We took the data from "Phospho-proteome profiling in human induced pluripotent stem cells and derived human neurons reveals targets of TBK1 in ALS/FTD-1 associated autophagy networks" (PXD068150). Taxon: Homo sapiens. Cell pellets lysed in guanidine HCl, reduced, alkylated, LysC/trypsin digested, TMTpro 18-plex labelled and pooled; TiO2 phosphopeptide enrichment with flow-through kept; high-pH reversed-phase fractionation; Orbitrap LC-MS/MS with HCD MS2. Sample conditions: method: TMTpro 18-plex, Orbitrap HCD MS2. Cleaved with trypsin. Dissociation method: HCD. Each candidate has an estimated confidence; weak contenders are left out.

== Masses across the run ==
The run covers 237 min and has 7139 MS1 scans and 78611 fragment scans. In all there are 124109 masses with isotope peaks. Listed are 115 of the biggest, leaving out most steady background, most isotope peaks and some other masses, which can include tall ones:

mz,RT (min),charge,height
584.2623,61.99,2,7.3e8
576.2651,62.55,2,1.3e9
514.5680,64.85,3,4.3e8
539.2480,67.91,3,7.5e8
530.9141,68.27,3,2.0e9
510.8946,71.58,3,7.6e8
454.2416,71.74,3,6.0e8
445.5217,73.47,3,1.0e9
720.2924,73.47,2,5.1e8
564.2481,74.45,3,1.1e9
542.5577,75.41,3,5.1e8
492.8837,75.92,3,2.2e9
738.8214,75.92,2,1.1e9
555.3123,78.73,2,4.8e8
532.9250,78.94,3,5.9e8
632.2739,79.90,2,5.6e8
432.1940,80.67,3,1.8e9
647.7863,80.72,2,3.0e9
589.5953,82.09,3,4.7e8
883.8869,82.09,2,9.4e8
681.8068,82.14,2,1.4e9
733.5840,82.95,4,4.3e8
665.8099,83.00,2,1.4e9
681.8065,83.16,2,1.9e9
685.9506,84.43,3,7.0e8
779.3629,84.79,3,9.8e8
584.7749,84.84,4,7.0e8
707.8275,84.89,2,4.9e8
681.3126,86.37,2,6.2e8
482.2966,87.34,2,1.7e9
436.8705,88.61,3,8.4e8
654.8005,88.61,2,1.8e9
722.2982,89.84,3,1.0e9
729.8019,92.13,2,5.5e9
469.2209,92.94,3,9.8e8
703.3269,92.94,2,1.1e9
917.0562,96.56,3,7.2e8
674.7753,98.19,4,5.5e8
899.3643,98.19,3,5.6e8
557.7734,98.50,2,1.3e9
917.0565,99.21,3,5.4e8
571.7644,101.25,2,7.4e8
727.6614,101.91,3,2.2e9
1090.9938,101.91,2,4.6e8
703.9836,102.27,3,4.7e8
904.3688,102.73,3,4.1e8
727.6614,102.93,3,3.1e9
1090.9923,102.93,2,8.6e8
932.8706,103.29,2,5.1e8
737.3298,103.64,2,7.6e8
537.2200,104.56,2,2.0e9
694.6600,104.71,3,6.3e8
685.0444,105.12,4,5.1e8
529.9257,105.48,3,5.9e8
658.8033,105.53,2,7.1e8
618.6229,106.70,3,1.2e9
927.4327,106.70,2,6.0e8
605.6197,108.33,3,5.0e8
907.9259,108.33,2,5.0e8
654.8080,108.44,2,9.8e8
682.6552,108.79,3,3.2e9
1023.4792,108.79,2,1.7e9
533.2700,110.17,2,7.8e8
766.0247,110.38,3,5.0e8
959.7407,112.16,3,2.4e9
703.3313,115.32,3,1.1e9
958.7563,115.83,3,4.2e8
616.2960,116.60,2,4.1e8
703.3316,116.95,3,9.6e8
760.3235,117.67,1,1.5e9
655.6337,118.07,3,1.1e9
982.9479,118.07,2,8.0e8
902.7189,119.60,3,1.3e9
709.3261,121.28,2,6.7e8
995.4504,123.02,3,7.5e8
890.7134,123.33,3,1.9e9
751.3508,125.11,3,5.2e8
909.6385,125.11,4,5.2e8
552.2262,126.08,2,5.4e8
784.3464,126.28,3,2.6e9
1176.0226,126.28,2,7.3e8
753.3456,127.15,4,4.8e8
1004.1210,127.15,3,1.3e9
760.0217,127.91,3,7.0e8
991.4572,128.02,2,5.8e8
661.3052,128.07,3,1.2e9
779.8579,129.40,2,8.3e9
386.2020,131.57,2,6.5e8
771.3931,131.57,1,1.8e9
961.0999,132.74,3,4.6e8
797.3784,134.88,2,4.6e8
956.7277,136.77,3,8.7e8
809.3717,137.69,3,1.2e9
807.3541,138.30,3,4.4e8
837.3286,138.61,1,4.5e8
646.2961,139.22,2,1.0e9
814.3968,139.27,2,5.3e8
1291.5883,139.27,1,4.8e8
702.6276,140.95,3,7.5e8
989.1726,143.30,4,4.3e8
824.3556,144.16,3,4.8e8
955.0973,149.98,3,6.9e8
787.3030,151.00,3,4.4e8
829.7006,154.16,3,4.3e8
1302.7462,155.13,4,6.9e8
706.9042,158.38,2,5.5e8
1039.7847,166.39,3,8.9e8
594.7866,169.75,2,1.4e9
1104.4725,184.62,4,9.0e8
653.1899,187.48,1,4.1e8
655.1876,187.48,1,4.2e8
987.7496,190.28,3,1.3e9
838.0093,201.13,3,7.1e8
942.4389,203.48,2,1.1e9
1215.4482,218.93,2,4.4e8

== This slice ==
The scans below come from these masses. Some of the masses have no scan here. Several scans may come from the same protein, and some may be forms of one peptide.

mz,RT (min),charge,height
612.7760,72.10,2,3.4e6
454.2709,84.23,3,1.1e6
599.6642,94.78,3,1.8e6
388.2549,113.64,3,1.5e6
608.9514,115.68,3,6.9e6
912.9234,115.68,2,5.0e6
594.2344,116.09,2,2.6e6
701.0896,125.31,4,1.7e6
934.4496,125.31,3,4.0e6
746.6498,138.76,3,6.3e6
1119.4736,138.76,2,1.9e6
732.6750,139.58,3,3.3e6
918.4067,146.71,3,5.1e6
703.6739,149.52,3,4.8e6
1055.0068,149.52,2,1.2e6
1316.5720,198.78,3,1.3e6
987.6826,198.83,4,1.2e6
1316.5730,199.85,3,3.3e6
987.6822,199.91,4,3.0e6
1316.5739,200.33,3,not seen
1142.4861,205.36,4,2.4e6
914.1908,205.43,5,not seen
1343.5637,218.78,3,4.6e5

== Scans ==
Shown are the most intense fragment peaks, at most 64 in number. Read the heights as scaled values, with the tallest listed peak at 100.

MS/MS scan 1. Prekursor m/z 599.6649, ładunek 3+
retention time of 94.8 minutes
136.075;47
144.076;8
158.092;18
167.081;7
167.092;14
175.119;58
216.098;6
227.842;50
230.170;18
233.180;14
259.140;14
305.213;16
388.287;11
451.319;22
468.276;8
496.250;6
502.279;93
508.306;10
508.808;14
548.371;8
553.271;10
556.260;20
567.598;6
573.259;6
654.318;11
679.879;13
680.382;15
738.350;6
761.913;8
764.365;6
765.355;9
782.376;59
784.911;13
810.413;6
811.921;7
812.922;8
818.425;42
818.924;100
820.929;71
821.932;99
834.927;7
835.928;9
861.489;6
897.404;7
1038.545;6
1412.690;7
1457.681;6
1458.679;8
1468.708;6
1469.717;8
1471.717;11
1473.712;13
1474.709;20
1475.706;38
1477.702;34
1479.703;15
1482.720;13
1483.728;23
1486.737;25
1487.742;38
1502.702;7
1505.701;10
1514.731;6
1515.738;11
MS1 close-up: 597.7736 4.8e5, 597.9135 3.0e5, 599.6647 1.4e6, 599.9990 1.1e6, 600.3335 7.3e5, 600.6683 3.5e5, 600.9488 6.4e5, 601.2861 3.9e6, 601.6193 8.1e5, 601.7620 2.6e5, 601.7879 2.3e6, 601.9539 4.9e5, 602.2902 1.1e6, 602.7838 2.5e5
Labelled peaks:
Imm-Y	136.075
y1-NH3	158.092
y1	175.119
int. TGG	216.098
y2-NH3	259.140
cleaved tag	305.213
b1	468.276
y4	496.250
b3++	508.306
y5	553.271
y6	654.318
b7++	679.879
b7++ M+1	680.382
y7-H2O	764.365
y7-NH3	765.355
y7	782.376
y8	897.404
Best candidate: [TMTpro]-YK[TMTpro]DQTGGYTR
Match confidence: very high
Protein: Large ribosomal subunit protein bL17m (MRPL17, Q9NRX2)

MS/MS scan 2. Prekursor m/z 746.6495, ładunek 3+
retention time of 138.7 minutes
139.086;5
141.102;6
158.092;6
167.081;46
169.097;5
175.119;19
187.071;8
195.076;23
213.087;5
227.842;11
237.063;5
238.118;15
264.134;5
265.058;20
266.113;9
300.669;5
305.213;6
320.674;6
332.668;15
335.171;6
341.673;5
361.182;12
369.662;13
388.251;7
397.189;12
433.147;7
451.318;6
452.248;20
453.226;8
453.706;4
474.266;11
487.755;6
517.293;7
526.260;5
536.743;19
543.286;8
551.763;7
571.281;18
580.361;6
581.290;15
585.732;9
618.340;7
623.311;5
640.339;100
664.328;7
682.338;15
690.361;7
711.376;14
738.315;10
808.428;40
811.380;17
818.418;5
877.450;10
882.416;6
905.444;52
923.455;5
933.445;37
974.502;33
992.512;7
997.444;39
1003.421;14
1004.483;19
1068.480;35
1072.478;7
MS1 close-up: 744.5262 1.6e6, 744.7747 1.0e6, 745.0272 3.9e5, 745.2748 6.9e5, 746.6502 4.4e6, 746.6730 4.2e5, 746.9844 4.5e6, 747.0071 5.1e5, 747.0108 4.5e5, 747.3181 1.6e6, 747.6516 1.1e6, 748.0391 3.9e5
Labelled peaks:
int. AP-CO	141.102
y1-NH3	158.092
int. AP	169.097
y1	175.119
int. AD	187.071
int. PS[Phospho]-CO	237.063
int. PS[Phospho]	265.058
cleaved tag	305.213
y6-H3PO4++	320.674
y3	361.182
y6++	369.662
int. APS[Phospho]P	433.147
b1	452.248
y8++	453.706
y4	474.266
b2-CH4SO	517.293
y10-H3PO4++	536.743
y5-H3PO4	543.286
b2	581.290
y10++	585.732
b3-CH4SO	618.340
y6-H3PO4	640.339
b3-H2O	664.328
b3	682.338
y7-H3PO4	711.376
y6	738.315
y8-H3PO4	808.428
b4	811.380
b5-CH4SO	818.418
b5	882.416
b6-CH4SO	933.445
b6	997.444
b7-CH4SO	1004.483
b7	1068.480
y10-H3PO4	1072.478
Best candidate: [TMTpro]-M[Oxidation]ETEADAPS[Phospho]PAPS[Phospho]LGER
Match confidence: very high
Protein: Chromodomain-helicase-DNA-binding protein 3 (CHD3, Q12873)

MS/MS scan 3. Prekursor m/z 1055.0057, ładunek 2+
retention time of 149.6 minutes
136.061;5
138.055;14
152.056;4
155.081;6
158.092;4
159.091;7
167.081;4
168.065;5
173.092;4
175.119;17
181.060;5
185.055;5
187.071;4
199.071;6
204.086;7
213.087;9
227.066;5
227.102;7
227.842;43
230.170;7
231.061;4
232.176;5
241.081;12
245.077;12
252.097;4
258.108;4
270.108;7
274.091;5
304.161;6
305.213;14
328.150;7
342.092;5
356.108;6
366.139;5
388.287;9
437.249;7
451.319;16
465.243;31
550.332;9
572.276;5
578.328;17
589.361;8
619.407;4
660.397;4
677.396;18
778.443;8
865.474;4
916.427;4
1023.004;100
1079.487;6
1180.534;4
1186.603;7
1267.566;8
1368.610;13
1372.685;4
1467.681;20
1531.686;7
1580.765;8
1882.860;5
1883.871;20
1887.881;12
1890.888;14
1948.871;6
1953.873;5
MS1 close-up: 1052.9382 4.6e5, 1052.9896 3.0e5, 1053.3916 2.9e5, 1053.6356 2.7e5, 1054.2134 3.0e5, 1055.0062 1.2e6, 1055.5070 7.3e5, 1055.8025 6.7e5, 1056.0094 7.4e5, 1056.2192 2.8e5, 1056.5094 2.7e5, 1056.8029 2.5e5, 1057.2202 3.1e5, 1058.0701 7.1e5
Labelled peaks:
y1-NH3	158.092
Imm-W	159.091
y1	175.119
y2	304.161
cleaved tag	305.213
a1	437.249
b1	465.243
a2	550.332
y5-CH4SO	572.276
b2	578.328
b3	677.396
b4	778.443
b5	865.474
y8-CH4SO	916.427
p-CH4SO++	1023.004
y9-CH4SO	1079.487
y10-CH4SO	1180.534
b8	1186.603
y11-CH4SO	1267.566
y12-CH4SO	1368.610
b9	1372.685
y13-CH4SO	1467.681
y13	1531.686
y14-CH4SO	1580.765
Best candidate: [TMTpro]-C[Carbamidomethyl]IVTSTYGWTANM[Oxidation]ER
Match confidence: very high
Protein: Heat shock protein HSP 90-alpha (HSP90AA1, P07900) (or a close relative)

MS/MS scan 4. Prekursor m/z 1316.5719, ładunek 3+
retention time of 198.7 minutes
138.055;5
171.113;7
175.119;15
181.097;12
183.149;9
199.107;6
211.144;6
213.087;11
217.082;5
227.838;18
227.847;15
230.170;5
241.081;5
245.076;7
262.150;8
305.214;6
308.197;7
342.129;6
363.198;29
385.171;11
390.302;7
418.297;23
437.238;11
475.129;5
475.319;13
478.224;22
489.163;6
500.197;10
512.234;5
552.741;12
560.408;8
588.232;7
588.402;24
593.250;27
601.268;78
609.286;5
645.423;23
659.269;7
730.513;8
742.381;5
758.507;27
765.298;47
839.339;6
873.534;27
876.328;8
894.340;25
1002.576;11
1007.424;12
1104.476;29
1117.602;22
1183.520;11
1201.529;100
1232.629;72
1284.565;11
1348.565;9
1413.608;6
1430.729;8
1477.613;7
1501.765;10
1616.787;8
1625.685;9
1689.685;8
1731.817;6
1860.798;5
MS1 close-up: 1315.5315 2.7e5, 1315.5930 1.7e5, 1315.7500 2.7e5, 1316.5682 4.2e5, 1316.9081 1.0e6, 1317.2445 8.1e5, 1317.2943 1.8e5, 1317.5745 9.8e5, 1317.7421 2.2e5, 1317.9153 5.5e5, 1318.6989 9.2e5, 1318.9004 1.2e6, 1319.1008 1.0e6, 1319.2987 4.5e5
Labelled peaks:
int. GL	171.113
y1	175.119
int. PT-H2O	181.097
int. PL-CO	183.149
int. PT	199.107
int. PL	211.144
int. DP	213.087
int. DT	217.082
int. DE	245.076
y2	262.150
cleaved tag	305.214
int. PPL	308.197
y3	363.198
int. DPTA	385.171
a1	390.302
b1	418.297
int. PPLE	437.238
int. DEDD	475.129
b2	475.319
y4	478.224
int. PTADD	500.197
int. PLEGD	512.234
y10++	552.741
a3	560.408
b3	588.402
y5	593.250
y11++	601.268
int. PPLEGD	609.286
b4	645.423
a5	730.513
b5	758.507
y7	765.298
b6	873.534
y8-H2O	876.328
y8	894.340
b7	1002.576
y9	1007.424
y10	1104.476
b8	1117.602
y11-H2O	1183.520
y11	1201.529
b9	1232.629
y12-CH4SO	1284.565
y12	1348.565
y13-CH4SO	1413.608
b11	1430.729
y13	1477.613
b12	1501.765
b13	1616.787
y15-H3PO4	1689.685
b14	1731.817
Best candidate: [TMTpro]-LGLGIDEDDPTADDTSAAVT[Phospho]EEM[Oxidation]PPLEGDDDTSR
Match confidence: low
Runners-up: [TMTpro]-LGLGIDEDDPTADDTS[Phospho]AAVTEEM[Oxidation]PPLEGDDDTSR (very low); [TMTpro]-LGLGIDEDDPTADDT[Phospho]SAAVTEEM[Oxidation]PPLEGDDDTSR (very low)
These differ only in where the modification sits.
Protein: Heat shock protein HSP 90-alpha (HSP90AA1, P07900)

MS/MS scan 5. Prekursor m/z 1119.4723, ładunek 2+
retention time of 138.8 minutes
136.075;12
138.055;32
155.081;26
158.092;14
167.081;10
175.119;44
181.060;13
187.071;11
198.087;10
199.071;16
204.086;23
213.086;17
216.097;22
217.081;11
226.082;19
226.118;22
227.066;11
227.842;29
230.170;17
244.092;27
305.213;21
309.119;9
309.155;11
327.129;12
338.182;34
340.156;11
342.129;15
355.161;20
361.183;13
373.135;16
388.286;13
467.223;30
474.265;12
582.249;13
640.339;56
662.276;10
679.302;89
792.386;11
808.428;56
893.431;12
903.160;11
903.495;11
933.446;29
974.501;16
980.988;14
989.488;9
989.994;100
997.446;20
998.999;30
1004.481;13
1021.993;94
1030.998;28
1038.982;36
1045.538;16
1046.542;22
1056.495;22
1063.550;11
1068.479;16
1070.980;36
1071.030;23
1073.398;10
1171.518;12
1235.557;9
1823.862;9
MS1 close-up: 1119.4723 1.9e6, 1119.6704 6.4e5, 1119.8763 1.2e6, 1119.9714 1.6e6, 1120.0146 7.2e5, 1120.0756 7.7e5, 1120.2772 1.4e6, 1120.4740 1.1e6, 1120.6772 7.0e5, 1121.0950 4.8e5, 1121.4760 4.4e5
Same neutral mass as scan 2, in a different charge state and at about the same time. Shared peaks include that scan's b6, b7, y1, y3 and y4.
Labelled peaks:
y1-NH3	158.092
y1	175.119
cleaved tag	305.213
y3	361.183
y4	474.265
y6-H3PO4	640.339
y8-H3PO4	808.428
b6-CH4SO	933.446
b6	997.446
b7-CH4SO	1004.481
b7	1068.479
y9	1073.398
Best candidate: [TMTpro]-M[Oxidation]ETEADAPS[Phospho]PAPS[Phospho]LGER
Match confidence: very high
Protein: Chromodomain-helicase-DNA-binding protein 3 (CHD3, Q12873)

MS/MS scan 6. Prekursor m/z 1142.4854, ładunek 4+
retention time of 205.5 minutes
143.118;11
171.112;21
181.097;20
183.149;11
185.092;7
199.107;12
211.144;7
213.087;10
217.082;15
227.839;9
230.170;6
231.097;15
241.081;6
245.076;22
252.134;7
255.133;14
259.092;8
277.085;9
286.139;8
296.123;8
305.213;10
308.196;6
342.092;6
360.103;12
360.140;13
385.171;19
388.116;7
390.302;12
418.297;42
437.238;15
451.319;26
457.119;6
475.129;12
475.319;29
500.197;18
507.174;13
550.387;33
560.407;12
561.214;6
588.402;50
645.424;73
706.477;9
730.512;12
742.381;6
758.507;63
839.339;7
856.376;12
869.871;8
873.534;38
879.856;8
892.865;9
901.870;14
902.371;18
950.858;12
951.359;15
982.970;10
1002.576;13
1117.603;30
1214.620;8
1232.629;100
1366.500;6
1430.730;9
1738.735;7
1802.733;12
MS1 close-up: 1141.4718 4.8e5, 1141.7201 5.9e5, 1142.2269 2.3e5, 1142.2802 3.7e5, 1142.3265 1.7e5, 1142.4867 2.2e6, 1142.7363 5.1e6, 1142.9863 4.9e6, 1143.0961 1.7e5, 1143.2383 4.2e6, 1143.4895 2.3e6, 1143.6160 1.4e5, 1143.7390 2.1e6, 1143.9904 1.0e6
Labelled peaks:
int. GL-CO	143.118
int. GL	171.112
int. PT-H2O	181.097
int. PL-CO	183.149
int. DP-CO	185.092
int. PT	199.107
int. PL	211.144
int. DP	213.087
int. DT	217.082
int. TE	231.097
int. EE-H2O	241.081
int. DE	245.076
int. EE	259.092
int. EM[Oxidation]	277.085
int. GID	286.139
cleaved tag	305.213
int. PPL	308.196
int. DED-H2O	342.092
int. DED	360.103
int. TEE	360.140
int. DPTA	385.171
a1	390.302
b1	418.297
int. PPLE	437.238
int. DEDD	475.129
b2	475.319
int. PTADD	500.197
int. TEEM[Oxidation]	507.174
a3	560.407
b3	588.402
b4	645.424
a5	730.512
b5	758.507
b6	873.534
y16-H3PO4++	901.870
y16-H3PO4++ M+1	902.371
y16++	950.858
y16++ M+1	951.359
b7	1002.576
b8	1117.603
b9-H2O	1214.620
b9	1232.629
y12-H3PO4	1366.500
b11	1430.730
y16-H3PO4	1802.733
Best candidate: [TMTpro]-LGLGIDEDDPTADDTSAAVTEEM[Oxidation]PPLEGDDDTS[Phospho]RM[Oxidation]EEVD
Match confidence: low
Runners-up: [TMTpro]-LGLGIDEDDPTADDTSAAVTEEM[Oxidation]PPLEGDDDT[Phospho]SRM[Oxidation]EEVD (very low)
These differ only in where the modification sits.
Protein: Heat shock protein HSP 90-alpha (HSP90AA1, P07900)

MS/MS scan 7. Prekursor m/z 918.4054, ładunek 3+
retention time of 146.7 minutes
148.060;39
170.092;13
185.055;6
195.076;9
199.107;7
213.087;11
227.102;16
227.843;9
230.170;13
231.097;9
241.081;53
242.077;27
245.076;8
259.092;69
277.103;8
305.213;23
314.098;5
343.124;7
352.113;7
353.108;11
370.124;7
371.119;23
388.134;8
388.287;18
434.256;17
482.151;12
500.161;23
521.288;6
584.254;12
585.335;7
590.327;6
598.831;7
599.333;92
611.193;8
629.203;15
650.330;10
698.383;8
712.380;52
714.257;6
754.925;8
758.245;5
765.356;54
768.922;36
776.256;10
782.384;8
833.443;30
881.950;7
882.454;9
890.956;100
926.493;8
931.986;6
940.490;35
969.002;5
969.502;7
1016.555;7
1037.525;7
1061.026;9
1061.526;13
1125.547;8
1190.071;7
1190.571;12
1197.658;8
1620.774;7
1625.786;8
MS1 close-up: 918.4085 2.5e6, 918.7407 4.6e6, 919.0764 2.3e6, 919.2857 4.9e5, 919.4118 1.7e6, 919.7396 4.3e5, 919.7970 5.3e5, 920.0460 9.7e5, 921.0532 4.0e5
Labelled peaks:
y1	148.060
int. PE-CO	199.107
int. PE	227.102
int. ED	245.076
y2-H2O	259.092
y2	277.103
cleaved tag	305.213
y3-H2O	388.134
b1	434.256
b2	521.288
int. PEIED	584.254
b5-H2O++	590.327
b5++	599.333
b3	650.330
b7++	712.380
b4	765.356
b8++	768.922
y7-H3PO4	776.256
b9++	833.443
b10-H2O++	881.950
b10-H2O++ M+1	882.454
b10++	890.956
b11-NH3++	931.986
b11++	940.490
b12++	969.002
b12++ M+1	969.502
b14-H3PO4++	1061.026
b14-H3PO4++ M+1	1061.526
b15-H3PO4++	1125.547
b16-H3PO4++	1190.071
b16-H3PO4++ M+1	1190.571
b5	1197.658
Best candidate: [TMTpro]-ESEDK[TMTpro]PEIEDVGS[Phospho]DEEEE
Match confidence: very high
Protein: Heat shock protein HSP 90-alpha (HSP90AA1, P07900)

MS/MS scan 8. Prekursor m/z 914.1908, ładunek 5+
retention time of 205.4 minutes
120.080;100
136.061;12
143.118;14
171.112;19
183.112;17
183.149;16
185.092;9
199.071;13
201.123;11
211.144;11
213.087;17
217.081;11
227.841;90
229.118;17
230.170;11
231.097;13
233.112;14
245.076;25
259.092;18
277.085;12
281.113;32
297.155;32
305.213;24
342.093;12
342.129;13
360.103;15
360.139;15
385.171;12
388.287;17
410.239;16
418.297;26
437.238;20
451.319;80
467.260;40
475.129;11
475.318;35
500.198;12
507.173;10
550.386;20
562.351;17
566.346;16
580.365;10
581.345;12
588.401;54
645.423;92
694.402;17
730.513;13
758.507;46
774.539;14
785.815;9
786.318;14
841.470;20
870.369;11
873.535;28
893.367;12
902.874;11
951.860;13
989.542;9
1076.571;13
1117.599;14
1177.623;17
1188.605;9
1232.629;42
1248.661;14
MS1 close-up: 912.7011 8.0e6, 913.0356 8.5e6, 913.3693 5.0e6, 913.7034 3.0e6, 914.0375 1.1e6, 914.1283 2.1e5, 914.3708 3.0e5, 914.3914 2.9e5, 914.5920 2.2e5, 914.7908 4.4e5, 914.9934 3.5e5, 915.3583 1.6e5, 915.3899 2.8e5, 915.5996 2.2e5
Labelled peaks:
y2	233.112
cleaved tag	305.213
int. DED-H2O	342.093
int. TEE-H2O	342.129
int. DED	360.103
int. TEE	360.139
int. DPTA	385.171
b1	418.297
int. PPLE	437.238
int. DEDD	475.129
b2	475.318
int. PTADD	500.198
int. TEEM[Oxidation]	507.173
b3	588.401
b4	645.423
a5	730.513
b5	758.507
b6	873.535
b8	1117.599
b9	1232.629
Best candidate: [TMTpro]-LGLGIDEDDPTADDTSAAVTEEM[Oxidation]PPLEGDDDTS[Phospho]RM[Oxidation]EEVD
Match confidence: very low
Runners-up: [TMTpro]-LGLGIDEDDPTADDTSAAVTEEM[Oxidation]PPLEGDDDT[Phospho]SRM[Oxidation]EEVD (very low)
These differ only in where the modification sits.
Protein: Heat shock protein HSP 90-alpha (HSP90AA1, P07900), if the peptide is right

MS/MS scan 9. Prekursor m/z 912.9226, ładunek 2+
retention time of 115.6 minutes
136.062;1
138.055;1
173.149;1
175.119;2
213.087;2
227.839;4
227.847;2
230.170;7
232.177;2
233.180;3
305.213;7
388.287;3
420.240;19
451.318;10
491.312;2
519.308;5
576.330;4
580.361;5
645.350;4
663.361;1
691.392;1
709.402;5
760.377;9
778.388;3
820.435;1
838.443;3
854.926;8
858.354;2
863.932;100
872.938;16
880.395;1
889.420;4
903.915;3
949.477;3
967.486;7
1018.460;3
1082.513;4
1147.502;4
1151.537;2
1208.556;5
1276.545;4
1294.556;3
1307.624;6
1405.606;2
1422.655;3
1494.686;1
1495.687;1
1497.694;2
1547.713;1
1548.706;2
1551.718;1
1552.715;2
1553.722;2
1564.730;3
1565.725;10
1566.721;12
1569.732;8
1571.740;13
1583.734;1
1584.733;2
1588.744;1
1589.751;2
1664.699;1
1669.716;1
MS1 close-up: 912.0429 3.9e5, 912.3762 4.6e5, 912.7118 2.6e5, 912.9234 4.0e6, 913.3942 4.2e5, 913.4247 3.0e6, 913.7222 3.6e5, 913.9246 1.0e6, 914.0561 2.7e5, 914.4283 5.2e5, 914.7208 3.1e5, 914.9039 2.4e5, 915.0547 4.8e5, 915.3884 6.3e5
Labelled peaks:
cleaved tag	305.213
b1	420.240
y1	451.318
a2	491.312
b2	519.308
b3	576.330
y2	580.361
b4-H3PO4	645.350
y3-H2O	691.392
y3	709.402
b5-H3PO4	760.377
y4-H2O	820.435
y4	838.443
b5	858.354
p-H3PO4++	863.932
b6-H3PO4	889.420
p-H2O++	903.915
y5-H2O	949.477
y5	967.486
b7-H3PO4	1018.460
y6	1082.513
b8-H3PO4	1147.502
y7-H3PO4	1151.537
y8-H3PO4	1208.556
b9-H3PO4	1276.545
y9-H3PO4	1307.624
y9	1405.606
Best candidate: [TMTpro]-DVGS[Phospho]DEEEEK[TMTpro]
Match confidence: very high
Protein: Heat shock protein HSP 90-alpha (HSP90AA1, P07900) (or a close relative)

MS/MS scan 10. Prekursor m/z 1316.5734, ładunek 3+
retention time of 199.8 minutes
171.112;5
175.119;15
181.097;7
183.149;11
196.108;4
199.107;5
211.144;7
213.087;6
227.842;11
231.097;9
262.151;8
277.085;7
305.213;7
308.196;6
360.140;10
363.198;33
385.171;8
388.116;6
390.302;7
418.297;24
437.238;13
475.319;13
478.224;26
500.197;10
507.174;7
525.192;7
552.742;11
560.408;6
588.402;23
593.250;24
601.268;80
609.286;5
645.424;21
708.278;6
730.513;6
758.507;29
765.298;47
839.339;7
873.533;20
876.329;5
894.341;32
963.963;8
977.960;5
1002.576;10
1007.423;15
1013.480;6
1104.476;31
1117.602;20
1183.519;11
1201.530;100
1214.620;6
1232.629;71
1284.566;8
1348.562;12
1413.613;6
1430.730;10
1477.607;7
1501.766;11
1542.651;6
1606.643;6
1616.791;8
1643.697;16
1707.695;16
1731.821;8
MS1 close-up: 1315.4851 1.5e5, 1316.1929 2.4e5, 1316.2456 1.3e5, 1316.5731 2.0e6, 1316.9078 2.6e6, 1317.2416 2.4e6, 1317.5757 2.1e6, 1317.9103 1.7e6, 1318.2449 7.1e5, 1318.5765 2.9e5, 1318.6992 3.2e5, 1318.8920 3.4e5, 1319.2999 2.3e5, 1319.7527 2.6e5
Labelled peaks:
int. GL	171.112
y1	175.119
int. PT-H2O	181.097
int. PL-CO	183.149
int. PT	199.107
int. PL	211.144
int. DP	213.087
int. TE	231.097
y2	262.151
int. EM[Oxidation]	277.085
cleaved tag	305.213
int. PPL	308.196
int. TEE	360.140
y3	363.198
int. DPTA	385.171
a1	390.302
b1	418.297
int. PPLE	437.238
b2	475.319
y4	478.224
int. PTADD	500.197
int. TEEM[Oxidation]	507.174
y10++	552.742
a3	560.408
b3	588.402
y5	593.250
y11++	601.268
int. PPLEGD	609.286
b4	645.424
y6	708.278
a5	730.513
b5	758.507
y7	765.298
b6	873.533
y8-H2O	876.329
y8	894.341
b7	1002.576
y9	1007.423
y10	1104.476
b8	1117.602
y11-H2O	1183.519
y11	1201.530
b9-H2O	1214.620
b9	1232.629
y12-CH4SO	1284.566
y12	1348.562
y13-CH4SO	1413.613
b11	1430.730
y13	1477.607
b12	1501.766
y14-CH4SO	1542.651
y14	1606.643
b13	1616.791
y15-CH4SO	1643.697
y15	1707.695
b14	1731.821
Best candidate: [TMTpro]-LGLGIDEDDPTADDTS[Phospho]AAVTEEM[Oxidation]PPLEGDDDTSR
Match confidence: moderate
Runners-up: [TMTpro]-LGLGIDEDDPTADDT[Phospho]SAAVTEEM[Oxidation]PPLEGDDDTSR (very low)
These differ only in where the modification sits.
Protein: Heat shock protein HSP 90-alpha (HSP90AA1, P07900)

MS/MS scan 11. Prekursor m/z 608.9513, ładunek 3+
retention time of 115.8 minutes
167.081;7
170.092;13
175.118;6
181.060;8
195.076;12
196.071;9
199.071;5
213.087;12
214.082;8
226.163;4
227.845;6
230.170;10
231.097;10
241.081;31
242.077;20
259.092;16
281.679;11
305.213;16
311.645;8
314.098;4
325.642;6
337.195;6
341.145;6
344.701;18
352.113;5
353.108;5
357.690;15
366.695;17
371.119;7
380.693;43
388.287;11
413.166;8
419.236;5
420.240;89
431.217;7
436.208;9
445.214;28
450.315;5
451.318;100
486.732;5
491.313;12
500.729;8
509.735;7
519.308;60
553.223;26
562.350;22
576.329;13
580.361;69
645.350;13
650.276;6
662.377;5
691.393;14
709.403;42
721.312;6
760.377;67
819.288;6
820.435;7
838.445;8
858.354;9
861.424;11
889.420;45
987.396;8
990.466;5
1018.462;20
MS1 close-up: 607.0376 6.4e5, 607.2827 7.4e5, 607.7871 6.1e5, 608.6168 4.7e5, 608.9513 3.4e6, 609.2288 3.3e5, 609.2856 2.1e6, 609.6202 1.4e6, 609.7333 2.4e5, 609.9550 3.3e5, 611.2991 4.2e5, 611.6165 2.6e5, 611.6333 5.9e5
Same neutral mass as scan 9, in a different charge state and at about the same time. Shared peaks include scan 9's b1, b2, b3, b5, y1, y2, y3 and y4.
Labelled peaks:
y1++	226.163
int. EE-CO	231.097
int. EE-H2O	241.081
int. EE	259.092
y2-H2O++	281.679
cleaved tag	305.213
b1	420.240
y1	451.318
a2	491.313
b2	519.308
y2-H2O	562.350
b3	576.329
y2	580.361
b4-H3PO4	645.350
y3-H2O	691.393
y3	709.403
b5-H3PO4	760.377
y4-H2O	820.435
y4	838.445
b5	858.354
b6-H3PO4	889.420
b6	987.396
b7-H3PO4	1018.462
Best candidate: [TMTpro]-DVGS[Phospho]DEEEEK[TMTpro]
Match confidence: very high
Protein: Heat shock protein HSP 90-alpha (HSP90AA1, P07900) (or a close relative)

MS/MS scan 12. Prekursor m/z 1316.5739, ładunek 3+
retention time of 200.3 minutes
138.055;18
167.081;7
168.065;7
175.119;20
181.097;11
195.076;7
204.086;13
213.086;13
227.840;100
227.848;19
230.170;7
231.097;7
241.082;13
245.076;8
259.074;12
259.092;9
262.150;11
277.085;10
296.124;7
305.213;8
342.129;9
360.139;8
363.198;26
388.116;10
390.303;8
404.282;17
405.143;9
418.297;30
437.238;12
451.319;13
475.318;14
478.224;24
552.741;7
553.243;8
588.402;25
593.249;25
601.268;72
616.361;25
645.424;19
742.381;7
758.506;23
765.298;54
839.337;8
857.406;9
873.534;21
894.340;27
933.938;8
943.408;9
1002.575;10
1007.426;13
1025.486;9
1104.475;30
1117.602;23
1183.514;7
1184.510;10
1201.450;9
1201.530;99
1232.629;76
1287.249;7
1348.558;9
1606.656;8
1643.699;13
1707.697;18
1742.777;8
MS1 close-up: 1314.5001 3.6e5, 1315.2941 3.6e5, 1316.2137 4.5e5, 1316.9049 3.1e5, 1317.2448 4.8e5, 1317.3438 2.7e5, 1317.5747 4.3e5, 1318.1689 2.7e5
Labelled peaks:
y1	175.119
int. DP	213.086
int. TE	231.097
int. EE-H2O	241.082
int. DE	245.076
int. EM[Oxidation]-H2O	259.074
int. EE	259.092
y2	262.150
int. EM[Oxidation]	277.085
cleaved tag	305.213
int. TEE-H2O	342.129
int. TEE	360.139
y3	363.198
a1	390.303
b1	418.297
int. PPLE	437.238
b2	475.318
y4	478.224
y10++	552.741
y10++ M+1	553.243
b3	588.402
y5	593.249
y11++	601.268
b4	645.424
b5	758.506
y7	765.298
b6	873.534
y8	894.340
b7	1002.575
y9	1007.426
y10	1104.475
b8	1117.602
y11-H2O	1183.514
y11-NH3	1184.510
y11	1201.530
b9	1232.629
y12	1348.558
y14	1606.656
y15-CH4SO	1643.699
y15	1707.697
y16-CH4SO	1742.777
Best candidate: [TMTpro]-LGLGIDEDDPT[Phospho]ADDTSAAVTEEM[Oxidation]PPLEGDDDTSR
Match confidence: high
Protein: Heat shock protein HSP 90-alpha (HSP90AA1, P07900)

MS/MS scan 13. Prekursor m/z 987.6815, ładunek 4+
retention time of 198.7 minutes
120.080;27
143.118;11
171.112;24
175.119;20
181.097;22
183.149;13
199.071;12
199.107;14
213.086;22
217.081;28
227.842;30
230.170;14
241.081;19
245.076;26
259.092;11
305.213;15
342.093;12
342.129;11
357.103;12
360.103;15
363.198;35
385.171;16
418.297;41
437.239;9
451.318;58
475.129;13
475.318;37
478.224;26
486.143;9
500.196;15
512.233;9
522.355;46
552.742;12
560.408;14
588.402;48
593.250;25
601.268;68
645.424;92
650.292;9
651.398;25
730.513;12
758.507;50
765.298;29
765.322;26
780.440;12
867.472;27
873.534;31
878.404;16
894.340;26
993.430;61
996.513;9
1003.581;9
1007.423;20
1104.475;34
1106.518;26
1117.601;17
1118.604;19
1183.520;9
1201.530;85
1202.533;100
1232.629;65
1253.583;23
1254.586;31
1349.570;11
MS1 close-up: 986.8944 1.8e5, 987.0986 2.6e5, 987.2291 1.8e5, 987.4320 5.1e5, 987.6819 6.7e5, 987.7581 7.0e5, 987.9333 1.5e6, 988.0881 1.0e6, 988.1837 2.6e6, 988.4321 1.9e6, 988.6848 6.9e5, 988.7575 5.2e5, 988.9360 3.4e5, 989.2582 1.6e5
Labelled peaks:
int. GL-CO	143.118
int. GL	171.112
y1	175.119
int. PT-H2O	181.097
int. DT-H2O	199.071
int. PT	199.107
int. DP	213.086
int. DT	217.081
int. EE-H2O	241.081
int. DE	245.076
int. EE	259.092
cleaved tag	305.213
int. DED-H2O	342.093
int. DED	360.103
y3	363.198
int. DPTA	385.171
b1	418.297
int. PPLE	437.239
int. DEDD	475.129
b2	475.318
y4	478.224
int. PTADD	500.196
int. PLEGD	512.233
y10++	552.742
a3	560.408
b3	588.402
y5	593.250
y11++	601.268
b4	645.424
a5	730.513
b5	758.507
y7	765.298
b6	873.534
y8	894.340
y9	1007.423
y10	1104.475
b8	1117.601
b8 M+1	1118.604
y11-H2O	1183.520
y11	1201.530
y11 M+1	1202.533
b9	1232.629
Best candidate: [TMTpro]-LGLGIDEDDPTADDTS[Phospho]AAVTEEM[Oxidation]PPLEGDDDTSR
Match confidence: very low
Runners-up: [TMTpro]-LGLGIDEDDPT[Phospho]ADDTSAAVTEEM[Oxidation]PPLEGDDDTSR (very low); [TMTpro]-LGLGIDEDDPTADDTSAAVT[Phospho]EEM[Oxidation]PPLEGDDDTSR (very low); [TMTpro]-LGLGIDEDDPTADDT[Phospho]SAAVTEEM[Oxidation]PPLEGDDDTSR (very low)
These differ only in where the modification sits.
Protein: Heat shock protein HSP 90-alpha (HSP90AA1, P07900)

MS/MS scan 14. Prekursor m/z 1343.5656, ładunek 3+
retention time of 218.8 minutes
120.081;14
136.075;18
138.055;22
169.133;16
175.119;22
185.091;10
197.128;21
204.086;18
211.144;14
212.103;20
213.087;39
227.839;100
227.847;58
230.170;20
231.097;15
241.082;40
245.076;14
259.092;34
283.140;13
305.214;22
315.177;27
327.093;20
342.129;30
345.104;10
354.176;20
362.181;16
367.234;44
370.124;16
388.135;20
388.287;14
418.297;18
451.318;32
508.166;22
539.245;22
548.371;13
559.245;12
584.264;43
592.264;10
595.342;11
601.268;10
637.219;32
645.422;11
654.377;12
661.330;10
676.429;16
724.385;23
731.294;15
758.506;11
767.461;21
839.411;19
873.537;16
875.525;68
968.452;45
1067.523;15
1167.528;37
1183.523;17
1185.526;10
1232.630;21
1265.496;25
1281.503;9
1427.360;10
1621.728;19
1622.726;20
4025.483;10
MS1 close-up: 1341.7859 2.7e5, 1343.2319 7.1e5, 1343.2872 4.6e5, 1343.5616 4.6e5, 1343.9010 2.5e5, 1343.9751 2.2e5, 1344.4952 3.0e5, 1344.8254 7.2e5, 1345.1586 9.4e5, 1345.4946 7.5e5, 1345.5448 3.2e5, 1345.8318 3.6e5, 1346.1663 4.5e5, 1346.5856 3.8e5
Labelled peaks:
y1	175.119
cleaved tag	305.214
b1	418.297
y11-H3PO4++	592.264
b4	645.422
b5	758.506
b6	873.537
y11-H3PO4	1183.523
b9	1232.630
y11	1281.503
Best candidate: [TMTpro]-LGLGIDEDDPT[Phospho]ADDTSAAVTEEM[Oxidation]PPLEGDDDTS[Phospho]R at M+1
Match confidence: very low
Runners-up: [TMTpro]-LGLGIDEDDPTADDTS[Phospho]AAVTEEM[Oxidation]PPLEGDDDTS[Phospho]R at M+1 (very low); [TMTpro]-LGLGIDEDDPT[Phospho]ADDTSAAVTEEM[Oxidation]PPLEGDDDT[Phospho]SR at M+1 (very low); [TMTpro]-LGLGIDEDDPTADDT[Phospho]SAAVTEEM[Oxidation]PPLEGDDDTS[Phospho]R at M+1 (very low)
These differ only in where the modification sits.
Protein: Heat shock protein HSP 90-alpha (HSP90AA1, P07900), if the peptide is right

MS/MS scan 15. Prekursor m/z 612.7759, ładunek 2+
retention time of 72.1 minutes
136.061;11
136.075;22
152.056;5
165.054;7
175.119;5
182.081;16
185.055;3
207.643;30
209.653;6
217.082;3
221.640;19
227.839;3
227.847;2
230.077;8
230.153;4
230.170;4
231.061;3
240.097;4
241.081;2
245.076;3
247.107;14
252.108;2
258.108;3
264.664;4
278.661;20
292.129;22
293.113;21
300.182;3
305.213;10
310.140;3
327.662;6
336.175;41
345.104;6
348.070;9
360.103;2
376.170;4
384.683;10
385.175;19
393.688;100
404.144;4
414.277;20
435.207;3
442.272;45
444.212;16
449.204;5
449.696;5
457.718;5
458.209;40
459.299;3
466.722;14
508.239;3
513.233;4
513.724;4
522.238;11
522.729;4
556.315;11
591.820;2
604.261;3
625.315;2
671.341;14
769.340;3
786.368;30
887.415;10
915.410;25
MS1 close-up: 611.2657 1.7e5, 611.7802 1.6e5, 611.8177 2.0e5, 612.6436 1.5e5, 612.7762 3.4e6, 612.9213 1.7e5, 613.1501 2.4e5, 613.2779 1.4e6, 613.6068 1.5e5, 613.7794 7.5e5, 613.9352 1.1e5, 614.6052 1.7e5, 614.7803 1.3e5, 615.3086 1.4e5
Labelled peaks:
Imm-Y	136.075
y1	182.081
int. DE-CO	217.082
int. ND	230.077
int. DD	231.061
int. EQ-H2O	240.097
int. DE	245.076
int. EQ	258.108
y2-H2O	292.129
y2-NH3	293.113
cleaved tag	305.213
y2	310.140
int. NDD	345.104
int. DDE	360.103
b4-H2O++	384.683
b4-NH3++	385.175
b4++	393.688
a1	414.277
b1	442.272
b5-H2O++	449.204
b5-NH3++	449.696
b5++	458.209
b6-H2O++	513.233
b6-NH3++	513.724
b6++	522.238
b2	556.315
p-NH3++	604.261
b3	671.341
b4-NH3	769.340
b4	786.368
a5	887.415
b5	915.410
Best candidate: [TMTpro]-HNDDEQY
Match confidence: very high
Protein: Heat shock protein HSP 90-alpha (HSP90AA1, P07900) (or a close relative)

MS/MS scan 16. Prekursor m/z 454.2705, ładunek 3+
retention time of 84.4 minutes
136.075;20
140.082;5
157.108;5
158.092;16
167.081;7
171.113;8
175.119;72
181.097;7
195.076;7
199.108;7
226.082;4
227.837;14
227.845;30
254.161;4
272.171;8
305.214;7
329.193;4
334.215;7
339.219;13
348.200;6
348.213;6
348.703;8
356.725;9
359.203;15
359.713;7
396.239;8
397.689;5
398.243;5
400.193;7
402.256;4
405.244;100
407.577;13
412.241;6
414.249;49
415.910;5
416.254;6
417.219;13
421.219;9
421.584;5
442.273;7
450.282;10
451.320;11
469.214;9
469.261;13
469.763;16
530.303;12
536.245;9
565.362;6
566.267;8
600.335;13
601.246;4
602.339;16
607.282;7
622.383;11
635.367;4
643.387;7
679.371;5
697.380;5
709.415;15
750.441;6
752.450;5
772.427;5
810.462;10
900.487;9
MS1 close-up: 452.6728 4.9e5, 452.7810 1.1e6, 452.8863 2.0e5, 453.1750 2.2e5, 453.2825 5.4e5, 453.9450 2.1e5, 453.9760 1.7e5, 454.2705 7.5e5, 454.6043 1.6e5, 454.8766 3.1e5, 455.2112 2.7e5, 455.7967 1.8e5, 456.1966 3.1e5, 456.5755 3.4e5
Labelled peaks:
y1-H2O	157.108
y1-NH3	158.092
y1	175.119
cleaved tag	305.214
b3++	359.713
y3-NH3	400.193
b4++	416.254
y3	417.219
y4	530.303
y5	643.387
y6	772.427
y7	900.487
Best candidate: [TMTpro]-RQELLNQR
Match confidence: very high
Protein: Intersectin-1 (ITSN1, Q15811)

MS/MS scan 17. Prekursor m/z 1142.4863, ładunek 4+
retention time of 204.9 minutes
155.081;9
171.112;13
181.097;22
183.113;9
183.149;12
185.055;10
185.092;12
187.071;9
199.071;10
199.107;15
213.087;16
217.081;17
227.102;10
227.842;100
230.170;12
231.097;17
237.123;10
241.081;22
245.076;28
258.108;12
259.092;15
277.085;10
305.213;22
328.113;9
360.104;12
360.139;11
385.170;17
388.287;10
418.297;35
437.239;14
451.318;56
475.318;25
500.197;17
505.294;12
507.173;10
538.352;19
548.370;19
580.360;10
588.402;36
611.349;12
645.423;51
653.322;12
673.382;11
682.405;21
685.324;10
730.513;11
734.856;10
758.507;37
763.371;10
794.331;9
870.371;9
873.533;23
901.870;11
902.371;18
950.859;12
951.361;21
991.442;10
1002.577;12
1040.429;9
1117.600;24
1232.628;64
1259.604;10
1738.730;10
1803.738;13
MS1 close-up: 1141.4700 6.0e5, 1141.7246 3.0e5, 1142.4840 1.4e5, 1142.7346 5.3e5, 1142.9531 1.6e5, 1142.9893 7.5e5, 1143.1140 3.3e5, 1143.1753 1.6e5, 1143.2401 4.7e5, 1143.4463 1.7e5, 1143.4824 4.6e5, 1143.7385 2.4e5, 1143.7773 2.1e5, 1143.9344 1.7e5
Against scan 12, the neutral mass is about 619.22 Da heavier. The peaks in common include that scan's b2, b3, b4, b5, b6, b7, b8 and b9. Moved by the same mass: scan 12's y1 to 794.331 (y6 here).
Labelled peaks:
cleaved tag	305.213
int. DDP	328.113
int. DED	360.104
int. TEE	360.139
int. DPTA	385.170
b1	418.297
int. PPLE	437.239
b2	475.318
int. PTADD	500.197
int. TEEM[Oxidation]	507.173
b3	588.402
b4	645.423
a5	730.513
b5	758.507
y6	794.331
b6	873.533
y16-H3PO4++	901.870
y16-H3PO4++ M+1	902.371
y16++	950.859
y16++ M+1	951.361
b7	1002.577
b8	1117.600
b9	1232.628
Best candidate: [TMTpro]-LGLGIDEDDPTADDTSAAVTEEM[Oxidation]PPLEGDDDTS[Phospho]RM[Oxidation]EEVD
Match confidence: moderate
Runners-up: [TMTpro]-LGLGIDEDDPTADDTSAAVTEEM[Oxidation]PPLEGDDDT[Phospho]SRM[Oxidation]EEVD (very low)
These differ only in where the modification sits.
Protein: Heat shock protein HSP 90-alpha (HSP90AA1, P07900)

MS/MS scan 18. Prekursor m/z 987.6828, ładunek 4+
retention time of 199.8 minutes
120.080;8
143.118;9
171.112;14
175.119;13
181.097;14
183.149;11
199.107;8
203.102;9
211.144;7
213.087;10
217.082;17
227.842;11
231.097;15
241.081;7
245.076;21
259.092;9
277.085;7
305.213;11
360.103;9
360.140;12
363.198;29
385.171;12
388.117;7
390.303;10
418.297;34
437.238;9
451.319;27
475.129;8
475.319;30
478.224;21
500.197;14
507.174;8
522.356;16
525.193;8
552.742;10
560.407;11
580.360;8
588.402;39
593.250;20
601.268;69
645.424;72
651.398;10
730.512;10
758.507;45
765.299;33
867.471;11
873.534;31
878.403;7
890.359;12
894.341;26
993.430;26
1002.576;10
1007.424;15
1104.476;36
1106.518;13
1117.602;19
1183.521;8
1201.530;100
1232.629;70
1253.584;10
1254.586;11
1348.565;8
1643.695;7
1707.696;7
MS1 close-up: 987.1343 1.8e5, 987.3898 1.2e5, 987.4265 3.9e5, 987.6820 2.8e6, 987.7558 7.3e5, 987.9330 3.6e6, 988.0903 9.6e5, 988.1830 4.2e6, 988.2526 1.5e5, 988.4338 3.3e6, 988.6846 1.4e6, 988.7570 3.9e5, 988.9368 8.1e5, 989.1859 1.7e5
Labelled peaks:
int. GL-CO	143.118
int. GL	171.112
y1	175.119
int. PT-H2O	181.097
int. PL-CO	183.149
int. PT	199.107
int. TE-CO	203.102
int. PL	211.144
int. DP	213.087
int. DT	217.082
int. TE	231.097
int. EE-H2O	241.081
int. DE	245.076
int. EE	259.092
int. EM[Oxidation]	277.085
cleaved tag	305.213
int. DED	360.103
int. TEE	360.140
y3	363.198
int. DPTA	385.171
a1	390.303
b1	418.297
int. PPLE	437.238
int. DEDD	475.129
b2	475.319
y4	478.224
int. PTADD	500.197
int. TEEM[Oxidation]	507.174
y10++	552.742
a3	560.407
b3	588.402
y5	593.250
y11++	601.268
b4	645.424
a5	730.512
b5	758.507
y7	765.299
b6	873.534
y8	894.341
b7	1002.576
y9	1007.424
y10	1104.476
b8	1117.602
y11-H2O	1183.521
y11	1201.530
b9	1232.629
y12	1348.565
y15-CH4SO	1643.695
y15	1707.696
Best candidate: [TMTpro]-LGLGIDEDDPTADDTS[Phospho]AAVTEEM[Oxidation]PPLEGDDDTSR
Match confidence: low
Runners-up: [TMTpro]-LGLGIDEDDPT[Phospho]ADDTSAAVTEEM[Oxidation]PPLEGDDDTSR (very low); [TMTpro]-LGLGIDEDDPTADDT[Phospho]SAAVTEEM[Oxidation]PPLEGDDDTSR (very low)
These differ only in where the modification sits.
Protein: Heat shock protein HSP 90-alpha (HSP90AA1, P07900)

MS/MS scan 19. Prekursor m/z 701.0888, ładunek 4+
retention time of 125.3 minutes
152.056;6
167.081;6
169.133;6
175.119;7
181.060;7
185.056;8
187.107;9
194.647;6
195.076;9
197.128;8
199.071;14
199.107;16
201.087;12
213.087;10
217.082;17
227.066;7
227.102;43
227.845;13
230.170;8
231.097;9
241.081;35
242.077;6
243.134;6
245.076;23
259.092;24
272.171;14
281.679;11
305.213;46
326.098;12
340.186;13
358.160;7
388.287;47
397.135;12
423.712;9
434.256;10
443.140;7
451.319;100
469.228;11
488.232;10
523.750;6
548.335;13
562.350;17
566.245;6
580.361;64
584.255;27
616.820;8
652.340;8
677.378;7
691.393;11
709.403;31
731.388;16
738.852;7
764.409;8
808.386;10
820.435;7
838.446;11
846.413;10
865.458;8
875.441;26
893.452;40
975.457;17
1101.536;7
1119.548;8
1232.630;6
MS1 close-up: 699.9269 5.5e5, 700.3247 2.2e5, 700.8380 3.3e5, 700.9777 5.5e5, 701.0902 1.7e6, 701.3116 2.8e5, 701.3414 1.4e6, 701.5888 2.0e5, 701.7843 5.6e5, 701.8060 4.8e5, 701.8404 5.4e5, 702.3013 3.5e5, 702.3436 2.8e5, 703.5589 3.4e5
Relative to scan 11, this peptide measures about 976.49 Da heavier. Shared peaks include that scan's y1, y2, y3 and y4.
Labelled peaks:
b2-H2O	199.071
int. PE-CO	199.107
b2	217.082
int. ED-H2O	227.066
int. PE	227.102
int. EE-CO	231.097
int. EE-H2O	241.081
int. EI	243.134
int. ED	245.076
int. EE	259.092
y2-H2O++	281.679
cleaved tag	305.213
int. PEI	340.186
int. IED	358.160
b4-H2O	443.140
y1	451.319
int. PEIE	469.228
int. DK[TMTpro]	548.335
y2-H2O	562.350
y2	580.361
int. PEIED	584.255
b8++	616.820
int. EDK[TMTpro]	677.378
y3-H2O	691.393
y3	709.403
b10++	738.852
int. SEDK[TMTpro]	764.409
b12-NH3++	808.386
y4-H2O	820.435
y4	838.446
a5	865.458
b5-H2O	875.441
b5	893.452
b7-H2O	1101.536
b7	1119.548
b8	1232.630
Best candidate: ESEDK[TMTpro]PEIEDVGSDEEEEK[TMTpro]
Match confidence: very high
Protein: Heat shock protein HSP 90-alpha (HSP90AA1, P07900)

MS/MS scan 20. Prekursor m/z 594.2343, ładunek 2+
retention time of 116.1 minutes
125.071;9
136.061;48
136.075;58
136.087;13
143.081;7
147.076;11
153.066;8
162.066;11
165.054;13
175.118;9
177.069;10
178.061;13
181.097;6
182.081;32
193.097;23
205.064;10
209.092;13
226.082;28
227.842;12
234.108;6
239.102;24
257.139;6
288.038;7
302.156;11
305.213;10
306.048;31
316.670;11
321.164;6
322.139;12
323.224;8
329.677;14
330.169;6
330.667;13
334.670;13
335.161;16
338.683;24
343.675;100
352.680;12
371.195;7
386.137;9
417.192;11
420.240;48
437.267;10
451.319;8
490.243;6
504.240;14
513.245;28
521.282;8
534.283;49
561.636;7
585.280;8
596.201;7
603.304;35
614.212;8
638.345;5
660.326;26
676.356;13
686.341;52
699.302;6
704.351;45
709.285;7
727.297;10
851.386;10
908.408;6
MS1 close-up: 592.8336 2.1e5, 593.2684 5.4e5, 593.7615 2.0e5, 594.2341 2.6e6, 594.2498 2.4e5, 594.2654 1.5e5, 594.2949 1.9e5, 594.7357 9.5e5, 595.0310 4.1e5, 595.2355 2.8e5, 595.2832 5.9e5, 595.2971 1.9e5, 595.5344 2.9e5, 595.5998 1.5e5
Labelled peaks:
Imm-Y	136.075
y1	182.081
y2	239.102
cleaved tag	305.213
y3-CH4SO	322.139
y3	386.137
b1	420.240
b2	534.283
b3-H3PO4	603.304
b4-H3PO4	704.351
b5-H3PO4	851.386
b6-H3PO4	908.408
Best candidate: [TMTpro]-DNS[Phospho]TM[Oxidation]GY
Match confidence: high
Runners-up: [TMTpro]-DNST[Phospho]M[Oxidation]GY (very low)
These differ only in where the modification sits.
Protein: Heat shock protein HSP 90-alpha (HSP90AA1, P07900) (or a close relative)

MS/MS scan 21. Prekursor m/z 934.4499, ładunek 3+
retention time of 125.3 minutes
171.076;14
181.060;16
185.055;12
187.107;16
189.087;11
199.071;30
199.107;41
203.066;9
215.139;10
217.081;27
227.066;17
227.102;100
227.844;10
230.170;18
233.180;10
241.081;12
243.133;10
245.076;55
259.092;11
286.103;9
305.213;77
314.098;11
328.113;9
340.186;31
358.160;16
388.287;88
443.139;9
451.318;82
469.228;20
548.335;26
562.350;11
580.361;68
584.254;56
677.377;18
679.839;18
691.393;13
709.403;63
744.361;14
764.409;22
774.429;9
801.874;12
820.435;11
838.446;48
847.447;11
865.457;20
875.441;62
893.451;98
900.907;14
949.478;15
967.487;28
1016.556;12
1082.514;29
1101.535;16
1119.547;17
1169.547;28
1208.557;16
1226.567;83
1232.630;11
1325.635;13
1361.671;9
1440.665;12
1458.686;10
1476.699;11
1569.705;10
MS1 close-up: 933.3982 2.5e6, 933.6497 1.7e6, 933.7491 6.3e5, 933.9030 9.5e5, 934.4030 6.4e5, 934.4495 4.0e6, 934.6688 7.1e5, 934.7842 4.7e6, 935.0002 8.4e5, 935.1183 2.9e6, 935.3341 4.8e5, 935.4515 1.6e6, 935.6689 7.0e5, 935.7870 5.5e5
Same neutral mass as scan 19, at another charge and at about the same time. Recurring here: scan 19's b2, b5, b7, b8, y1, y2, y3 and y4.
Labelled peaks:
int. SD-H2O	185.055
a2	189.087
b2-H2O	199.071
int. PE-CO	199.107
int. SD	203.066
int. EI-CO	215.139
b2	217.081
int. ED-H2O	227.066
int. PE	227.102
int. EE-H2O	241.081
int. EI	243.133
int. ED	245.076
int. EE	259.092
cleaved tag	305.213
b3-H2O	328.113
int. PEI	340.186
int. IED	358.160
b4-H2O	443.139
y1	451.318
int. PEIE	469.228
int. DK[TMTpro]	548.335
y2-H2O	562.350
y2	580.361
int. PEIED	584.254
int. EDK[TMTpro]	677.377
y3-H2O	691.393
y3	709.403
int. SEDK[TMTpro]	764.409
int. EDK[TMTpro]P	774.429
y4-H2O	820.435
y4	838.446
a5	865.457
b5-H2O	875.441
b5	893.451
y5-H2O	949.478
y5	967.487
y6	1082.514
b7-H2O	1101.535
b7	1119.547
y7	1169.547
y8-H2O	1208.557
y8	1226.567
b8	1232.630
y9	1325.635
b9	1361.671
y10	1440.665
b10-H2O	1458.686
b10	1476.699
y11	1569.705
Best candidate: ESEDK[TMTpro]PEIEDVGSDEEEEK[TMTpro]
Match confidence: very high
Protein: Heat shock protein HSP 90-alpha (HSP90AA1, P07900)

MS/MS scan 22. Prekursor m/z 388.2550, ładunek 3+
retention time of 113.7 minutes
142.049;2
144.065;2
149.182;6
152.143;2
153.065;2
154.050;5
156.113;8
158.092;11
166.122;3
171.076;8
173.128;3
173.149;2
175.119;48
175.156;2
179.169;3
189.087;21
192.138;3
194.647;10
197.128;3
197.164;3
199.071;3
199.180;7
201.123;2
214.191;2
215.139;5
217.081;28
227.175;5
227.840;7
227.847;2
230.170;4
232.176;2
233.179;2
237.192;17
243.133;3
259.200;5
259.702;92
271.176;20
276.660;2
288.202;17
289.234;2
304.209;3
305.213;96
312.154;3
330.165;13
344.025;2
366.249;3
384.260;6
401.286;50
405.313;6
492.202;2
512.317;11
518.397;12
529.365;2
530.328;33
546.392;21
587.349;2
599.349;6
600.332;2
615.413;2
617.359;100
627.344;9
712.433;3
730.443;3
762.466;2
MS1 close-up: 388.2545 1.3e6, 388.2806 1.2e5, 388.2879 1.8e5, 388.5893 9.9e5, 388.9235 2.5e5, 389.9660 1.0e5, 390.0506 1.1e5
Labelled peaks:
y1-NH3	158.092
int. LS-CO	173.128
y1	175.119
int. SE-CO	189.087
int. SE-H2O	199.071
int. LL-CO	199.180
int. LS	201.123
int. EL-CO	215.139
int. SE	217.081
int. LL	227.175
int. EL	243.133
y2-NH3	271.176
y2	288.202
cleaved tag	305.213
int. LSE-H2O	312.154
int. LSE	330.165
y3-NH3	384.260
y3	401.286
a1	405.313
y4-H2O	512.317
a2	518.397
b2-NH3	529.365
y4	530.328
b2	546.392
y5-H2O	599.349
y5-NH3	600.332
b3-H2O	615.413
y5	617.359
y6-H2O	712.433
y6	730.443
b4	762.466
Best candidate: K[TMTpro]LSELLR
Match confidence: high
Runners-up: [TMTpro]-KLSELLR (very low)
These differ only in where the modification sits.
Protein: Heat shock protein HSP 90-alpha (HSP90AA1, P07900)

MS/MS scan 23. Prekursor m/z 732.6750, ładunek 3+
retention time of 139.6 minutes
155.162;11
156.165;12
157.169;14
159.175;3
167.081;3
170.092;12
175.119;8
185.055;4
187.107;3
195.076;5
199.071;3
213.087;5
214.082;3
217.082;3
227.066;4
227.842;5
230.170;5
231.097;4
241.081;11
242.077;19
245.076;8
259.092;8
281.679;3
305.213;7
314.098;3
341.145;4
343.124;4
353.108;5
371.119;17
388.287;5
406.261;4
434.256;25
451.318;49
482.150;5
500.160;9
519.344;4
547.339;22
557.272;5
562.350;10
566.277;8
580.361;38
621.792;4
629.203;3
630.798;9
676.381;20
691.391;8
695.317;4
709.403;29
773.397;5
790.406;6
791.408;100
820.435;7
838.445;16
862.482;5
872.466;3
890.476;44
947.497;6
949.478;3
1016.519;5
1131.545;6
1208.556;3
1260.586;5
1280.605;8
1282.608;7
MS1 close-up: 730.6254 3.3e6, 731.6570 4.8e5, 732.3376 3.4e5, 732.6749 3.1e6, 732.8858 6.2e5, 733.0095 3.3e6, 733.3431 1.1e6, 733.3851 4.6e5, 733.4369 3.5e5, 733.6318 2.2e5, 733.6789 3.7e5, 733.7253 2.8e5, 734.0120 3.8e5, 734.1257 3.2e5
Compared with scan 11, the neutral mass is about 371.17 Da heavier. The peaks in common include scan 11's y1, y2, y3 and y4. Moved by the same mass: that scan's b1 to 791.408 (b4 here), b2 to 890.476 (b5 here), b3 to 947.497 (b6 here).
Labelled peaks:
int. ED-CO	217.082
int. ED-H2O	227.066
int. EE-CO	231.097
int. EE-H2O	241.081
int. ED	245.076
int. EE	259.092
y2-H2O++	281.679
cleaved tag	305.213
a1	406.261
b1	434.256
y1	451.318
a2	519.344
b2	547.339
y2-H2O	562.350
y2	580.361
b3	676.381
y3-H2O	691.391
y3	709.403
b4-H2O	773.397
b4	791.408
y4-H2O	820.435
y4	838.445
a5	862.482
b5-H2O	872.466
b5	890.476
b6	947.497
y5-H2O	949.478
b7-H3PO4	1016.519
b8-H3PO4	1131.545
y8-H3PO4	1208.556
b9-H3PO4	1260.586
Best candidate: [TMTpro]-EIEDVGS[Phospho]DEEEEK[TMTpro]
Match confidence: very high
Protein: Heat shock protein HSP 90-alpha (HSP90AA1, P07900) (or a close relative)

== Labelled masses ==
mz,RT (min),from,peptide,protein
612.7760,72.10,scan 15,[TMTpro]-HNDDEQY,HSP90AA1 (or a close relative)
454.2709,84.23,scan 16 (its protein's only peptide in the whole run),[TMTpro]-RQELLNQR,ITSN1 (rests on one peptide)
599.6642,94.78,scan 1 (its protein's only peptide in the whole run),[TMTpro]-YK[TMTpro]DQTGGYTR,MRPL17 (rests on one peptide)
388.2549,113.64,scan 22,K[TMTpro]LSELLR (site uncertain),HSP90AA1
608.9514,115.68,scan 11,[TMTpro]-DVGS[Phospho]DEEEEK[TMTpro],HSP90AA1 (or a close relative)
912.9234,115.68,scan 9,[TMTpro]-DVGS[Phospho]DEEEEK[TMTpro],HSP90AA1 (or a close relative)
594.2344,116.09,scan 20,[TMTpro]-DNS[Phospho]TM[Oxidation]GY (site uncertain),HSP90AA1 (or a close relative)
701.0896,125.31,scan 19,ESEDK[TMTpro]PEIEDVGSDEEEEK[TMTpro],HSP90AA1
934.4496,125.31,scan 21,ESEDK[TMTpro]PEIEDVGSDEEEEK[TMTpro],HSP90AA1
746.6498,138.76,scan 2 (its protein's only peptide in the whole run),[TMTpro]-M[Oxidation]ETEADAPS[Phospho]PAPS[Phospho]LGER,CHD3 (rests on one peptide)
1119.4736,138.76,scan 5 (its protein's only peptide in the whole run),[TMTpro]-M[Oxidation]ETEADAPS[Phospho]PAPS[Phospho]LGER,CHD3 (rests on one peptide)
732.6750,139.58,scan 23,[TMTpro]-EIEDVGS[Phospho]DEEEEK[TMTpro],HSP90AA1 (or a close relative)
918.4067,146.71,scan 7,[TMTpro]-ESEDK[TMTpro]PEIEDVGS[Phospho]DEEEE,HSP90AA1
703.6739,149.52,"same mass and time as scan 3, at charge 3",[TMTpro]-C[Carbamidomethyl]IVTSTYGWTANM[Oxidation]ER,HSP90AA1 (or a close relative)
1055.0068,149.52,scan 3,[TMTpro]-C[Carbamidomethyl]IVTSTYGWTANM[Oxidation]ER,HSP90AA1 (or a close relative)
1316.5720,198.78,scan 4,[TMTpro]-LGLGIDEDDPTADDTSAAVT[Phospho]EEM[Oxidation]PPLEGDDDTSR (site uncertain),HSP90AA1
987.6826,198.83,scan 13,[TMTpro]-LGLGIDEDDPTADDTS[Phospho]AAVTEEM[Oxidation]PPLEGDDDTSR (site uncertain),HSP90AA1
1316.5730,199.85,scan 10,[TMTpro]-LGLGIDEDDPTADDTS[Phospho]AAVTEEM[Oxidation]PPLEGDDDTSR (site uncertain),HSP90AA1
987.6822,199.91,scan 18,[TMTpro]-LGLGIDEDDPTADDTS[Phospho]AAVTEEM[Oxidation]PPLEGDDDTSR (site uncertain),HSP90AA1
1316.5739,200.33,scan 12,[TMTpro]-LGLGIDEDDPT[Phospho]ADDTSAAVTEEM[Oxidation]PPLEGDDDTSR,HSP90AA1
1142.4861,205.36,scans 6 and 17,[TMTpro]-LGLGIDEDDPTADDTSAAVTEEM[Oxidation]PPLEGDDDTS[Phospho]RM[Oxidation]EEVD (site uncertain),HSP90AA1
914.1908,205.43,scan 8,[TMTpro]-LGLGIDEDDPTADDTSAAVTEEM[Oxidation]PPLEGDDDTS[Phospho]RM[Oxidation]EEVD (only a guess),"HSP90AA1, if the peptide is right"
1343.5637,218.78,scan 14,[TMTpro]-LGLGIDEDDPT[Phospho]ADDTSAAVTEEM[Oxidation]PPLEGDDDTS[Phospho]R at M+1 (only a guess),"HSP90AA1, if the peptide is right"

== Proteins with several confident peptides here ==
- Scans 3, 4, 6, 7, 9, 10, 11, 12, 13, 15, 17, 18, 19, 20, 21, 22 and 23: 10 peptides of Heat shock protein HSP 90-alpha (HSP90AA1, P07900). These scans cover residues 154-160, 251-269, 458-464, 598-612, 621-627 and 694-732 of its 732 residues. 5 of the peptides could also come from a close relative. Scans 8 and 14 may belong here too.